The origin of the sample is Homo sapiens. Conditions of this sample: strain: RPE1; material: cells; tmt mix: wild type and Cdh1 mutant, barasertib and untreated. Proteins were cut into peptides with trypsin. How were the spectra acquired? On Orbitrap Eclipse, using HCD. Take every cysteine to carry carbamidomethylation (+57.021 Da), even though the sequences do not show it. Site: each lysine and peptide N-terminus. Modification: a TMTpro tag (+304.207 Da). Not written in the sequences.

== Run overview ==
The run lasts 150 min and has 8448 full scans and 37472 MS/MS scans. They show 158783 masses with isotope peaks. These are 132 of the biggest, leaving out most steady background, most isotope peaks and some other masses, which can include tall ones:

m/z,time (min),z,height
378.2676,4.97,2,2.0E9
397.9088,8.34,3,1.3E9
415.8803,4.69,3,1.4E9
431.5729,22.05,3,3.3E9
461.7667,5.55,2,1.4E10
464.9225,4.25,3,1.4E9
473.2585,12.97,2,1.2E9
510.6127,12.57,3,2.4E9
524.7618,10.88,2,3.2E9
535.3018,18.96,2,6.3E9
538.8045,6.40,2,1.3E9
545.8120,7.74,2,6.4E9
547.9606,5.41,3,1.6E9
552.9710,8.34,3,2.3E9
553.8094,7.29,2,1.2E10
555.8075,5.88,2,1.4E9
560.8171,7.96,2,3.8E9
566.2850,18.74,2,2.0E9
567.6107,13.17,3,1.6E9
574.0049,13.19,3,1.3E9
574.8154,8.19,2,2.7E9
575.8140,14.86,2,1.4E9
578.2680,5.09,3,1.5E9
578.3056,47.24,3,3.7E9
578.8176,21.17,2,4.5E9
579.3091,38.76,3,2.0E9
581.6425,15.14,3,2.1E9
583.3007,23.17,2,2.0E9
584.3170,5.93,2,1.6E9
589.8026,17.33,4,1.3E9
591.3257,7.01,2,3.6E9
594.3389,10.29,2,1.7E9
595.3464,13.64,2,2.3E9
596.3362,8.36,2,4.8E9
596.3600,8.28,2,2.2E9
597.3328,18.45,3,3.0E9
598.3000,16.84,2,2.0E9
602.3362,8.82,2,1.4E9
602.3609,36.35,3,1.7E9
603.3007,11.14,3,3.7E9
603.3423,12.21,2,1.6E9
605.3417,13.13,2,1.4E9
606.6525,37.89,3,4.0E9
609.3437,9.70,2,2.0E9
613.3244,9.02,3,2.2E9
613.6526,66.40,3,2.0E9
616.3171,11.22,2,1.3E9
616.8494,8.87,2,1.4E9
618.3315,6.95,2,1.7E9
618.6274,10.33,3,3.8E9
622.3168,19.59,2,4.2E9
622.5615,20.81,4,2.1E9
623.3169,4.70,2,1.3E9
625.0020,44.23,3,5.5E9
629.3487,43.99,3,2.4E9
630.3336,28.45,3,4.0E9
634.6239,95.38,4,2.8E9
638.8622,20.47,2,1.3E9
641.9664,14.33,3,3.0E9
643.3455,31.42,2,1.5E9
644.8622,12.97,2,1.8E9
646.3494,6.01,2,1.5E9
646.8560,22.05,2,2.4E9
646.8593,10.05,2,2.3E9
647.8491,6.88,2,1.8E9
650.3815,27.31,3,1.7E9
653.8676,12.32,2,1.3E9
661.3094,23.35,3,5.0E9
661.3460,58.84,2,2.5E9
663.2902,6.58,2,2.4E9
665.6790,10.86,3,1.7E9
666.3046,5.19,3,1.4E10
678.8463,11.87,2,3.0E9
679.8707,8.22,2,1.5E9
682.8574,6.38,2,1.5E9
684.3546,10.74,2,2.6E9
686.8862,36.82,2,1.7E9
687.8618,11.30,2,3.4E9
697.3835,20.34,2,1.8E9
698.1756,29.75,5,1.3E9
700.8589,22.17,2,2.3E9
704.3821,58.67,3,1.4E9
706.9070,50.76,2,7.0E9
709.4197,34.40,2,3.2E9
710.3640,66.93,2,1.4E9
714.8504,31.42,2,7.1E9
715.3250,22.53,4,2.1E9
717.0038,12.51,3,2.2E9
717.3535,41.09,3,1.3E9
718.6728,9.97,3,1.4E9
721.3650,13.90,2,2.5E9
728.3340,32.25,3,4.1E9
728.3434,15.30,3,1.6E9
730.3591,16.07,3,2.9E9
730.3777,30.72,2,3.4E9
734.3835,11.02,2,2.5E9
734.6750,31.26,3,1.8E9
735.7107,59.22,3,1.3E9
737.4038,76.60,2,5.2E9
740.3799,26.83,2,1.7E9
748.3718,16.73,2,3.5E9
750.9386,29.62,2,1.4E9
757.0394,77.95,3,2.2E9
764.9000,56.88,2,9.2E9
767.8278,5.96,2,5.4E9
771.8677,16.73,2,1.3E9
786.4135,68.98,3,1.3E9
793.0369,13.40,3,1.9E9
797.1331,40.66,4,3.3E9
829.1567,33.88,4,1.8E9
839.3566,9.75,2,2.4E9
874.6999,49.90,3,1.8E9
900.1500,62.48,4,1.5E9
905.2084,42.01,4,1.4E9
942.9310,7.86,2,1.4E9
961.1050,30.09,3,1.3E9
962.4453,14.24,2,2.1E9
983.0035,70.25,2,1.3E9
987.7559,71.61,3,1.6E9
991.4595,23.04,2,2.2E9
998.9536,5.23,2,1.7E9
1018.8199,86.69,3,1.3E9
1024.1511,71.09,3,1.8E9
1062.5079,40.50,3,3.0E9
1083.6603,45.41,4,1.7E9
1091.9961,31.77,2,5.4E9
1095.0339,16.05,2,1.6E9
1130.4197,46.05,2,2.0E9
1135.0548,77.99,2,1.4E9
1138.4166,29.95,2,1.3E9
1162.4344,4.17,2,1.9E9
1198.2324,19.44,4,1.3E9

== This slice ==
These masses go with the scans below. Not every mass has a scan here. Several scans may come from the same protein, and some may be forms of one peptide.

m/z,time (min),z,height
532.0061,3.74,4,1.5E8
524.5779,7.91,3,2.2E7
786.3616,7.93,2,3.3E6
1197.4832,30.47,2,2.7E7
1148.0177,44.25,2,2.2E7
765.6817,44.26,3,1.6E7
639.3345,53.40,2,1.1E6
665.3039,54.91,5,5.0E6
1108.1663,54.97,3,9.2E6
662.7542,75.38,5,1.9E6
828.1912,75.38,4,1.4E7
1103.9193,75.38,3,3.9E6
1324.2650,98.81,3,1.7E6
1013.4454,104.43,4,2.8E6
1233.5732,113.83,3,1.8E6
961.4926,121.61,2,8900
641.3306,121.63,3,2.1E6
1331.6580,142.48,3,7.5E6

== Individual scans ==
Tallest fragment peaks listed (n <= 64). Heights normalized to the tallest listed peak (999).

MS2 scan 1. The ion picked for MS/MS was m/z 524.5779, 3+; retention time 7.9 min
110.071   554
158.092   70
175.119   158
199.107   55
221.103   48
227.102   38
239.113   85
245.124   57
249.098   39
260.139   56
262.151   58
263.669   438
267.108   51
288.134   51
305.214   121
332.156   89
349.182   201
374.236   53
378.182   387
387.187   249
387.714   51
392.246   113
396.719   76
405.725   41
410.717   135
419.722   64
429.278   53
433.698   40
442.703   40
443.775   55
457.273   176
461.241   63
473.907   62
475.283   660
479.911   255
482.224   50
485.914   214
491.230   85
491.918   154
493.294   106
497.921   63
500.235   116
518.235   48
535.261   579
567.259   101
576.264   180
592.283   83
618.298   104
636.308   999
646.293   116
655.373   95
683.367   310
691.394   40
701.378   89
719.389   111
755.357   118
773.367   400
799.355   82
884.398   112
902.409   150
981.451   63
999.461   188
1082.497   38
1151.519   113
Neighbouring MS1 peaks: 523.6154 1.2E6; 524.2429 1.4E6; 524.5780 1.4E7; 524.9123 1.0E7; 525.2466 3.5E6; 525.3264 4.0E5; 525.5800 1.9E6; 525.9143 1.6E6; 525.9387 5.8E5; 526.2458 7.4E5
Peak annotations:
mz,ion
110.07,imm. H
158.09,y1-NH3
175.12,y1
199.11,PE-CO internal
221.10,HT-H2O internal
227.10,PE internal
239.11,HT internal
245.12,y2-NH3
249.10,EH-H2O internal
260.14,TW-CO internal
262.15,y2
267.11,EH internal
288.13,TW internal
305.21,intact tag
332.16,y3-NH3
349.18,y3
378.18,y6-H2O^2
387.19,y6^2
392.25,b1
419.72,b5-H3PO4^2
442.70,y7-H2O^2
475.28,b2-H3PO4
491.23,y8-H2O^2
491.92,parent-H3PO4^3
500.24,y8^2
518.24,y4-NH3
535.26,y4
618.30,y5-H2O
636.31,y5
701.38,b4-H3PO4
755.36,y6-H2O
773.37,y6
799.36,b4
884.40,y7-H2O
902.41,y7
981.45,y8-H2O
999.46,y8
1082.50,y9-H3PO4
Top candidate: ST(ph)PEHTWSSR, fairly high
Protein: Chromodomain-helicase-DNA-binding protein 1 (CHD1, O14646)

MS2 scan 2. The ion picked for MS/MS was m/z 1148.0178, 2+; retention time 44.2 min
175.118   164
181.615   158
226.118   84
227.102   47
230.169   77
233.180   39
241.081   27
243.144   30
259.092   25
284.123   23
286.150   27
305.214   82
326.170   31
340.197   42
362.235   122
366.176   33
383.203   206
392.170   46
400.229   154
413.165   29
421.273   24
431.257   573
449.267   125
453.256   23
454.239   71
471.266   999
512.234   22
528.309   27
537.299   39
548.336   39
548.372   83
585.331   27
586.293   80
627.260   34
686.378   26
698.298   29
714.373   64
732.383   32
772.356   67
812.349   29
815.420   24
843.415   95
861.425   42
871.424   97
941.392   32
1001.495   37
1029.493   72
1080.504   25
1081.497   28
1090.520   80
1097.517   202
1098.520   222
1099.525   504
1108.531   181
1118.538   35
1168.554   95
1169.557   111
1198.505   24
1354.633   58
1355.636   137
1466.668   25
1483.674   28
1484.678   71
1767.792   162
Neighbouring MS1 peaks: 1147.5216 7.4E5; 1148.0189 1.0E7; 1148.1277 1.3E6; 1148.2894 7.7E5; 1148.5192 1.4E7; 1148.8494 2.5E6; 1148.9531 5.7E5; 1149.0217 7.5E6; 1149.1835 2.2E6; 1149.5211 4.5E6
Peak annotations:
mz,ion
175.12,y1
226.12,PQ internal
227.10,PE internal
241.08,EE-H2O internal
259.09,EE internal
284.12,PGE internal
286.15,y2-NH3
305.21,intact tag
326.17,PEV internal
362.24,b1
383.20,y3-NH3
400.23,y3
413.17,PGEE internal
431.26,b2-H3PO4
453.26,y4-H2O
454.24,y4-NH3
471.27,y4
512.23,PEVGE internal
528.31,b3-H3PO4
585.33,b4-H3PO4
586.29,y5
627.26,PEVGED internal
714.37,b5-H3PO4
772.36,y7
812.35,b5
843.42,b6-H3PO4
871.42,y8
941.39,b6
1029.49,b7-H3PO4
1097.52,y10
1098.52,y10+i
1168.55,y11
1169.56,y11+i
1198.51,b8
1354.63,y12
1483.67,y13
Top candidate: GS(ph)PGEEWAPEVGEDAPQR, high
Protein: Formin-2 (FMN2, Q9NZ56)

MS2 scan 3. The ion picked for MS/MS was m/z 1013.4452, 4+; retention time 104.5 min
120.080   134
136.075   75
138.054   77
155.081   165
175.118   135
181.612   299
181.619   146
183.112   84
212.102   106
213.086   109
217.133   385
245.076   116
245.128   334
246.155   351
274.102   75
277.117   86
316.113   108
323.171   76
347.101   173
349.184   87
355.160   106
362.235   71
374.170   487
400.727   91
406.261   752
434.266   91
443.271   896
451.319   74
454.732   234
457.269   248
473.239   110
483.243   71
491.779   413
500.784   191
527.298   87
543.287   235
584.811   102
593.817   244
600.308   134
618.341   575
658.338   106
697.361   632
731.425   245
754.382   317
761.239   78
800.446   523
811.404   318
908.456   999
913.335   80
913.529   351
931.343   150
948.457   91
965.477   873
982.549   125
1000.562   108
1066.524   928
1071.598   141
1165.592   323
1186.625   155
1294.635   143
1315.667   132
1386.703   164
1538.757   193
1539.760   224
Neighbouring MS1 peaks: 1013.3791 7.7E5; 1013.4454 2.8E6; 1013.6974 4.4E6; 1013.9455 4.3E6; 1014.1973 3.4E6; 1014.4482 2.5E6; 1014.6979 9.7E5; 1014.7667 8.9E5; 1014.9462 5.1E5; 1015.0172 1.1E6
Peak annotations:
mz,ion
120.08,imm. F
155.08,GP internal
175.12,y1
212.10,GPG internal
213.09,PD internal
217.13,PF-CO internal
245.08,DE internal
245.13,PF internal
246.16,y2
274.10,SAD internal
277.12,FE internal
316.11,ADE internal
323.17,PGPA internal
347.10,CAD internal
349.18,y7^2
355.16,GPAE internal
374.17,PFE internal
406.26,b1
454.73,y10^2
473.24,PFEV internal
483.24,y11^2
543.29,y5
600.31,y6
618.34,b3
697.36,y7
731.43,b4
754.38,y8
800.45,b5-H3PO4
811.40,y9
908.46,y10
913.53,b6-H3PO4
948.46,y11-NH3
965.48,y11
1000.56,b7-H3PO4
1066.52,y12
1071.60,b8-H3PO4
1165.59,y13
1186.63,b9-H3PO4
1294.64,y14
1315.67,b10-H3PO4
1386.70,b11-H3PO4
1538.76,y16
1539.76,y16+i
Top candidate: TPDLS(ph)LSADEAGLS(ph)DTECADPFEVTGPGGPGPAEAR, medium; alternatively TPDLS(ph)LSADEAGLSDT(ph)ECADPFEVTGPGGPGPAEAR, very low
Protein: Formin-2 (FMN2, Q9NZ56)

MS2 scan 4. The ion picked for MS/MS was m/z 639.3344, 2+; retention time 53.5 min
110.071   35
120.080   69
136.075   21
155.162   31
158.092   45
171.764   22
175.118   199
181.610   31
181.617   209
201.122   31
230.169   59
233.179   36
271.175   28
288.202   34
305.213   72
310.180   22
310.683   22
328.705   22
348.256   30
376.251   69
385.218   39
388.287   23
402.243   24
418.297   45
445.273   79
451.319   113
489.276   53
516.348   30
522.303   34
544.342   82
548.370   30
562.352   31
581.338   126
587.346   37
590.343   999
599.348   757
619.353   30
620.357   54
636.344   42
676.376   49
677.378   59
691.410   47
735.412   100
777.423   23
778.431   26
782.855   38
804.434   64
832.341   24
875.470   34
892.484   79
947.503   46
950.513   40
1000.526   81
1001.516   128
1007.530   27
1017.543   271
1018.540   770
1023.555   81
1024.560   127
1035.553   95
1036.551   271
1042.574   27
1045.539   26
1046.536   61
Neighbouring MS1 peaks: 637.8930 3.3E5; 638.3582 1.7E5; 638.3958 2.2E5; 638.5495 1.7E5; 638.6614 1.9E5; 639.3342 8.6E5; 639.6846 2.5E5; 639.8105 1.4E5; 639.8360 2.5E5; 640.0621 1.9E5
Peak annotations:
mz,ion
120.08,imm. F
158.09,y1-NH3
175.12,y1
271.18,y2-NH3
288.20,y2
305.21,intact tag
348.26,a1
376.25,b1
385.22,y3-NH3
402.24,y3
445.27,b2-H3PO4
489.28,y4
544.34,b3-H3PO4
590.34,parent-H3PO4^2
636.34,y5
691.41,b4-H3PO4
735.41,y6
778.43,b5-H3PO4
804.43,y7-H3PO4
892.48,b6-H3PO4
Top candidate: AS(ph)VFSNLR, high
Protein: Formin-2 (FMN2, Q9NZ56)

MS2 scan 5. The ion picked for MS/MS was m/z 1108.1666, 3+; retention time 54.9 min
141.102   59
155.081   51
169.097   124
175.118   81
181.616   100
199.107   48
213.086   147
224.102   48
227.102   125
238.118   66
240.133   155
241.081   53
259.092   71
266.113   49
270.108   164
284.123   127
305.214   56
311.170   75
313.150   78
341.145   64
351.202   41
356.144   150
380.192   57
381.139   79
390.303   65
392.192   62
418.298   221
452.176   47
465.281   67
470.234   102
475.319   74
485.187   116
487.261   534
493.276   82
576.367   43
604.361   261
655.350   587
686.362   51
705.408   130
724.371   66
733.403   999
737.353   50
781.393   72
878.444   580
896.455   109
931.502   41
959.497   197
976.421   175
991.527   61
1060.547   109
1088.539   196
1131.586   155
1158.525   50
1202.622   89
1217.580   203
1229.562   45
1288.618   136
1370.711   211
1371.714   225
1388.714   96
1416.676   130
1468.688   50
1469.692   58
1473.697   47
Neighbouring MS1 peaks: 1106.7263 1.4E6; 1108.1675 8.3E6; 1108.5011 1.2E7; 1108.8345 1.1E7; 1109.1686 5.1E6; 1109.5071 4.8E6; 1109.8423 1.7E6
Peak annotations:
mz,ion
141.10,AP-CO internal
155.08,GP internal
169.10,AP internal
175.12,y1
199.11,EP-CO internal
213.09,PD internal
227.10,EP internal
240.13,APA internal
241.08,EE-H2O internal
259.09,EE internal
270.11,GPD internal
284.12,PDA internal
305.21,intact tag
311.17,APAA internal
313.15,PSQ internal
341.15,GPDA internal
356.14,EEP internal
390.30,a1
418.30,b1
470.23,y4-NH3
475.32,b2
485.19,EEPE internal
487.26,y4
576.37,a3
604.36,b3
655.35,y6
705.41,a4
724.37,y7-H3PO4
733.40,b4
781.39,y8-H3PO4
878.44,y9-H3PO4
931.50,a6
959.50,b6
976.42,y9
991.53,y10-H3PO4
1060.55,a7
1088.54,b7
1158.53,y11-H3PO4
1217.58,b8
1229.56,y12-H3PO4
1288.62,b9
1416.68,b10
1468.69,y15-H3PO4
1469.69,y15-H3PO4+i
1473.70,b11
Top candidate: LGEEPEEEAQGPDAPAAAS(ph)LPGS(ph)PAPSQR, high
Protein: Formin-2 (FMN2, Q9NZ56)

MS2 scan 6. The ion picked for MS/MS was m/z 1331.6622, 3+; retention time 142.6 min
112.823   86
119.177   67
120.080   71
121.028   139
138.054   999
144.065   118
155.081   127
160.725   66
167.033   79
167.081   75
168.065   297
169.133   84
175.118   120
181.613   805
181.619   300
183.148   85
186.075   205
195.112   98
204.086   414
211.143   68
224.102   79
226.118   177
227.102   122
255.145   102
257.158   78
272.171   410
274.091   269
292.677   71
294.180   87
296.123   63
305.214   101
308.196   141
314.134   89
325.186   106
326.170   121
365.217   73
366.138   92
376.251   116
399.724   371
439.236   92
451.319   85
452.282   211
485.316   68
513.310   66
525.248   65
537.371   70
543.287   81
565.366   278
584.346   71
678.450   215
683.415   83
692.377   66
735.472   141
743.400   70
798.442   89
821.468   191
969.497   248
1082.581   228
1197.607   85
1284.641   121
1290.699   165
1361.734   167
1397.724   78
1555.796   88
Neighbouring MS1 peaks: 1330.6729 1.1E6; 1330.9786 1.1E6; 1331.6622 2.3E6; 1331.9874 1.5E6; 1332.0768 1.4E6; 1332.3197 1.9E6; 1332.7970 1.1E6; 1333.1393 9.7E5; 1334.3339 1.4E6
Peak annotations:
mz,ion
120.08,imm. F
175.12,y1
226.12,APG internal
255.15,y2-NH3
272.17,y2
296.12,PDT-H2O internal
305.21,intact tag
314.13,PDT internal
326.17,DLP internal
452.28,b1
537.37,a2
543.29,y5
565.37,b2
678.45,b3
735.47,b4
743.40,y7
969.50,y9
1082.58,y10
1197.61,y11
1284.64,y12
1290.70,b11
1361.73,b12
1397.72,y13
1555.80,y15
Top candidate: FLLGPSGGAGEAPGS(ph)PDTEQALSALSDLPESLAAEPR isolated at M+1, medium; alternatively FLLGPSGGAGEAPGSPDT(ph)EQALSALSDLPESLAAEPR isolated at M+1, very low
Protein: Formin-2 (FMN2, Q9NZ56)

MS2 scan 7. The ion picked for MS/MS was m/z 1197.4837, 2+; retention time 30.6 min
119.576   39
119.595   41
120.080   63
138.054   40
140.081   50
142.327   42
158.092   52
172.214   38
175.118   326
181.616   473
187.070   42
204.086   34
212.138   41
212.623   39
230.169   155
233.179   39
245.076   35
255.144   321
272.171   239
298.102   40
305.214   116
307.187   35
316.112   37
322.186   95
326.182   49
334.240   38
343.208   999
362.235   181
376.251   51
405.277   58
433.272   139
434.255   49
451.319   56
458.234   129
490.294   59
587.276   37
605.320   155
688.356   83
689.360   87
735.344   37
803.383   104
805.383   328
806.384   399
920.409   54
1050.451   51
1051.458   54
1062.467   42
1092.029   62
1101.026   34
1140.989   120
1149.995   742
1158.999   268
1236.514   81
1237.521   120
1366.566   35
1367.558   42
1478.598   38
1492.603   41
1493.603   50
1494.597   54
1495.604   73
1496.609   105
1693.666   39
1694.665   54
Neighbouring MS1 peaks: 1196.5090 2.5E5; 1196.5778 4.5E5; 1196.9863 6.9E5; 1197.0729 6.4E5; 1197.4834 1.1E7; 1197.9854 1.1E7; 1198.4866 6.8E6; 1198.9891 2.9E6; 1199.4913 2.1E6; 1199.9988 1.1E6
Peak annotations:
mz,ion
120.08,imm. F
158.09,y1-NH3
175.12,y1
187.07,EG internal
245.08,DE internal
255.14,y2-NH3
272.17,y2
298.10,EEG-H2O internal
305.21,intact tag
316.11,EEG internal
326.18,y3-NH3
334.24,a1
343.21,y3
362.24,b1
405.28,a2
433.27,b2
458.23,y4
490.29,b3
587.28,y5
605.32,b4
688.36,b5-H3PO4
803.38,b6-H3PO4
805.38,y7
920.41,y8
1493.60,y13
1494.60,y13+i
1495.60,y13+2i
1496.61,y13+3i
Top candidate: GAGDT(ph)DEEGEEDAFEDAPR, high
Protein: Formin-2 (FMN2, Q9NZ56)

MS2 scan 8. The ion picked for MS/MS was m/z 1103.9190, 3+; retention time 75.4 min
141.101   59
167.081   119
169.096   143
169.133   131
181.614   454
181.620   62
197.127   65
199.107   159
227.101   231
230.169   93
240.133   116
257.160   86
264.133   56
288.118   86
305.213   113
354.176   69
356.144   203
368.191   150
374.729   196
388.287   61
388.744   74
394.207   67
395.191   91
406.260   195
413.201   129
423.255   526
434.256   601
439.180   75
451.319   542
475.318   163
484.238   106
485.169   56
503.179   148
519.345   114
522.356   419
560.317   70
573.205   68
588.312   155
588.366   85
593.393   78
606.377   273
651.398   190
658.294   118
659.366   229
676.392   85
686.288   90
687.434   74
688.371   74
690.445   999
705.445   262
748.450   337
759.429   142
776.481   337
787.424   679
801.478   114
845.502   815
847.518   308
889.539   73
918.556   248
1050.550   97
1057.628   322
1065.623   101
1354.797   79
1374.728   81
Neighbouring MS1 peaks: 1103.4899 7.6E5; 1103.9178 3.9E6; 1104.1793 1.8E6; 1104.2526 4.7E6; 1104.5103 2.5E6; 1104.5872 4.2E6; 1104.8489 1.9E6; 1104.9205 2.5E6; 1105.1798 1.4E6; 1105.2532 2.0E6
Peak annotations:
mz,ion
240.13,PAA internal
288.12,SEA internal
305.21,intact tag
354.18,PQQ internal
368.19,PAAQ internal
406.26,a1
413.20,PVSE internal
434.26,b1
451.32,y1
484.24,PVSEA internal
522.36,y2
573.21,PPS(ph)PGG internal
593.39,y3
659.37,b3
690.45,y4
759.43,a4
787.42,b4
801.48,y5-NH3
889.54,y6
1050.55,b7-H3PO4
1057.63,y8
1354.80,y11
1374.73,b11-H3PO4
Top candidate: EPQQPPS(ph)PGGLPVSEAPSLPAAQPAAK, fairly high
Protein: Formin-2 (FMN2, Q9NZ56)

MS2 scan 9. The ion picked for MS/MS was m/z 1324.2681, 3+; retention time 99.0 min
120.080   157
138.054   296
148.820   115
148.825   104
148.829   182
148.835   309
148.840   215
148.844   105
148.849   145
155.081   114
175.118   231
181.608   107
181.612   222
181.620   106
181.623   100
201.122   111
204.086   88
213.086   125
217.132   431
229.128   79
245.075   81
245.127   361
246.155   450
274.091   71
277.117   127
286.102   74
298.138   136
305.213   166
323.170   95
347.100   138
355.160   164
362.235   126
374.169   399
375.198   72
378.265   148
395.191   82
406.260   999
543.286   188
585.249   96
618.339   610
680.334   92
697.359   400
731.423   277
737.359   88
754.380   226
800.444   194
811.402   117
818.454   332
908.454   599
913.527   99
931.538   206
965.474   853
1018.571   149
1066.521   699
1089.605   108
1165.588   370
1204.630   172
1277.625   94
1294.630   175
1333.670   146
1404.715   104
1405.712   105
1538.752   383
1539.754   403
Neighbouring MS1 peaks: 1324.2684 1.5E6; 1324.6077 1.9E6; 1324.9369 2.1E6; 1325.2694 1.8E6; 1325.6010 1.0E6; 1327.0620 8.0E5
Peak annotations:
mz,ion
120.08,imm. F
155.08,GP internal
175.12,y1
201.12,LS internal
213.09,PD internal
217.13,PF-CO internal
229.13,y2-NH3
245.08,DE internal
245.13,PF internal
246.16,y2
277.12,FE internal
298.14,PAE internal
305.21,intact tag
323.17,PGPA internal
347.10,CAD internal
355.16,GPAE internal
374.17,PFE internal
375.20,y3
378.27,a1
406.26,b1
543.29,y5
618.34,b3
680.33,y7-NH3
697.36,y7
731.42,b4
737.36,y8-NH3
754.38,y8
800.44,b5-H2O
811.40,y9
818.45,b5
908.45,y10
913.53,b6-H2O
931.54,b6
965.47,y11
1018.57,b7
1066.52,y12
1089.61,b8
1165.59,y13
1204.63,b9
1294.63,y14
1333.67,b10
1404.72,b11
1405.71,b11+i
1538.75,y16
1539.75,y16+i
Top candidate: TPDLSLSADEAGLS(ph)DTECADPFEVTGPGGPGPAEAR, medium; alternatively TPDLSLSADEAGLSDT(ph)ECADPFEVTGPGGPGPAEAR, very low
Protein: Formin-2 (FMN2, Q9NZ56)

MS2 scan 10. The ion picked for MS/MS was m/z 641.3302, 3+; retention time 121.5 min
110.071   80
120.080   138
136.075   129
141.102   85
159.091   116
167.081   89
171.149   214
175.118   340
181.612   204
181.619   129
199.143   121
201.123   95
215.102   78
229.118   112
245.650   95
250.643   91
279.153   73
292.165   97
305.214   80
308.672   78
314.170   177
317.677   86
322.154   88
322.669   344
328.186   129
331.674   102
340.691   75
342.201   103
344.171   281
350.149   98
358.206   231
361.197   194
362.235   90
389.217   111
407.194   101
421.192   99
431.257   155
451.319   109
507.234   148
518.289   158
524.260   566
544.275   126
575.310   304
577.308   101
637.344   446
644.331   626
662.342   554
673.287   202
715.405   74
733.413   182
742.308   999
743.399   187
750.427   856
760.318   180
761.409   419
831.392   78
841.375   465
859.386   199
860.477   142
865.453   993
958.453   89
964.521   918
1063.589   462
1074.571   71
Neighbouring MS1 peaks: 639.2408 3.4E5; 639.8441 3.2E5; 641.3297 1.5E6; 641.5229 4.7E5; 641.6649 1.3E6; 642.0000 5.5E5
Peak annotations:
mz,ion
136.08,imm. Y
159.09,imm. W
171.15,VV-CO internal
175.12,y1
199.14,VV internal
201.12,DL-CO internal
215.10,VD internal
229.12,DL internal
305.21,intact tag
314.17,VVD internal
322.15,YW-CO internal
328.19,VDL internal
342.20,DLL internal
344.17,y2-NH3
350.15,YW internal
361.20,y2
362.24,b1
431.26,b2-H3PO4
507.23,y3-NH3
518.29,b3-H3PO4
524.26,y3
575.31,b4-H3PO4
637.34,y4
662.34,b5-H3PO4
673.29,b4
742.31,b5-H2O
750.43,y5
760.32,b5
761.41,b6-H3PO4
831.39,a6
841.38,b6-H2O
859.39,b6
860.48,b7-H3PO4
865.45,y6
958.45,b7
964.52,y7
1063.59,y8
1074.57,b9-H3PO4
Top candidate: GS(ph)SGSVVVDLLYWR, fairly high; alternatively GSS(ph)GSVVVDLLYWR, very low
Protein: a variant or close relative of Reticulon-4 (RTN4, Q9NQC3)

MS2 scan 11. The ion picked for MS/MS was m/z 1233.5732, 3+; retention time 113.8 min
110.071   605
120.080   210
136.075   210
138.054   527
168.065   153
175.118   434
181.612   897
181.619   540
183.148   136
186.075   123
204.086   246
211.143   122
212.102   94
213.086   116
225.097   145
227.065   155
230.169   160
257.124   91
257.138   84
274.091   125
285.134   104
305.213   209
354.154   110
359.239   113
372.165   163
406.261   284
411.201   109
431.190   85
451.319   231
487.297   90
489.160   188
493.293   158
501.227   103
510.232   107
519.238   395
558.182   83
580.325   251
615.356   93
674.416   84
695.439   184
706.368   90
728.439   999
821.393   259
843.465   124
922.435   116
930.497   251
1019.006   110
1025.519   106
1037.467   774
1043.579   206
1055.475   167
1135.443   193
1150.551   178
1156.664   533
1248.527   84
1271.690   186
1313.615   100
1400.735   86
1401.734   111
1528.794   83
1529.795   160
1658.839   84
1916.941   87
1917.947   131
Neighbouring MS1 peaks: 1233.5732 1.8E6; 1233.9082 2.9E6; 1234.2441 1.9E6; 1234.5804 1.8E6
Peak annotations:
mz,ion
110.07,imm. H
120.08,imm. F
136.08,imm. Y
175.12,y1
225.10,HS internal
257.12,QQ internal
257.14,FH-CO internal
285.13,FH internal
305.21,intact tag
354.15,SFH-H2O internal
359.24,y3
372.17,SFH internal
406.26,b1
487.30,y4
493.29,b2
580.33,b3
615.36,y5
706.37,b5-H3PO4
728.44,y6
821.39,b6-H3PO4
843.47,y7
922.44,b7-H3PO4
930.50,y8
1037.47,b8-H3PO4
1043.58,y9
1135.44,b8
1150.55,b9-H3PO4
1156.66,y10
1248.53,b9
1271.69,y11
1313.62,b10-H3PO4
1400.74,y12
1401.73,y12+i
1528.79,y13
1916.94,y17
1917.95,y17+i
Top candidate: TSSGS(ph)DTDIYSFHSATEQEDLLSDIQQAIR, fairly high
Protein: Formin-2 (FMN2, Q9NZ56)

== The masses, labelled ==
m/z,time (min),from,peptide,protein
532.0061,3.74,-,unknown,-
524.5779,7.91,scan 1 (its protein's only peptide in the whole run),ST(ph)PEHTWSSR,CHD1 (rests on one peptide)
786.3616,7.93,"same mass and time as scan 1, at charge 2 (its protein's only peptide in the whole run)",ST(ph)PEHTWSSR,CHD1 (rests on one peptide)
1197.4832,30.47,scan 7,GAGDT(ph)DEEGEEDAFEDAPR,FMN2
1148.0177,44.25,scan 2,GS(ph)PGEEWAPEVGEDAPQR,FMN2
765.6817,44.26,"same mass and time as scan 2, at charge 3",GS(ph)PGEEWAPEVGEDAPQR,FMN2
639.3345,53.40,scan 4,AS(ph)VFSNLR,FMN2
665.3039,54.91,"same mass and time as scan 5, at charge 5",LGEEPEEEAQGPDAPAAAS(ph)LPGS(ph)PAPSQR,FMN2
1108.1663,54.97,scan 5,LGEEPEEEAQGPDAPAAAS(ph)LPGS(ph)PAPSQR,FMN2
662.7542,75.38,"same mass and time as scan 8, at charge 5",EPQQPPS(ph)PGGLPVSEAPSLPAAQPAAK,FMN2
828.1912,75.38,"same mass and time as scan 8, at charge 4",EPQQPPS(ph)PGGLPVSEAPSLPAAQPAAK,FMN2
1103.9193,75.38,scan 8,EPQQPPS(ph)PGGLPVSEAPSLPAAQPAAK,FMN2
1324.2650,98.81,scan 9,TPDLSLSADEAGLS(ph)DTECADPFEVTGPGGPGPAEAR (site uncertain),FMN2
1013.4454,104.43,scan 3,TPDLS(ph)LSADEAGLS(ph)DTECADPFEVTGPGGPGPAEAR (site uncertain),FMN2
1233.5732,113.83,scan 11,TSSGS(ph)DTDIYSFHSATEQEDLLSDIQQAIR,FMN2
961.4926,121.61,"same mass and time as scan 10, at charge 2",GS(ph)SGSVVVDLLYWR (site uncertain),a variant or close relative of RTN4
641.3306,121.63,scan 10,GS(ph)SGSVVVDLLYWR (site uncertain),a variant or close relative of RTN4
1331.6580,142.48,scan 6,FLLGPSGGAGEAPGS(ph)PDTEQALSALSDLPESLAAEPR isolated at M+1 (site uncertain),FMN2

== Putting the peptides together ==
- Scans 2, 3, 4, 5, 6, 7, 8, 9 and 11: 8 peptides of Formin-2 (FMN2, Q9NZ56). These scans cover residues 72-79, 118-153, 175-204, 252-315 and 341-406 of its 1722 residues.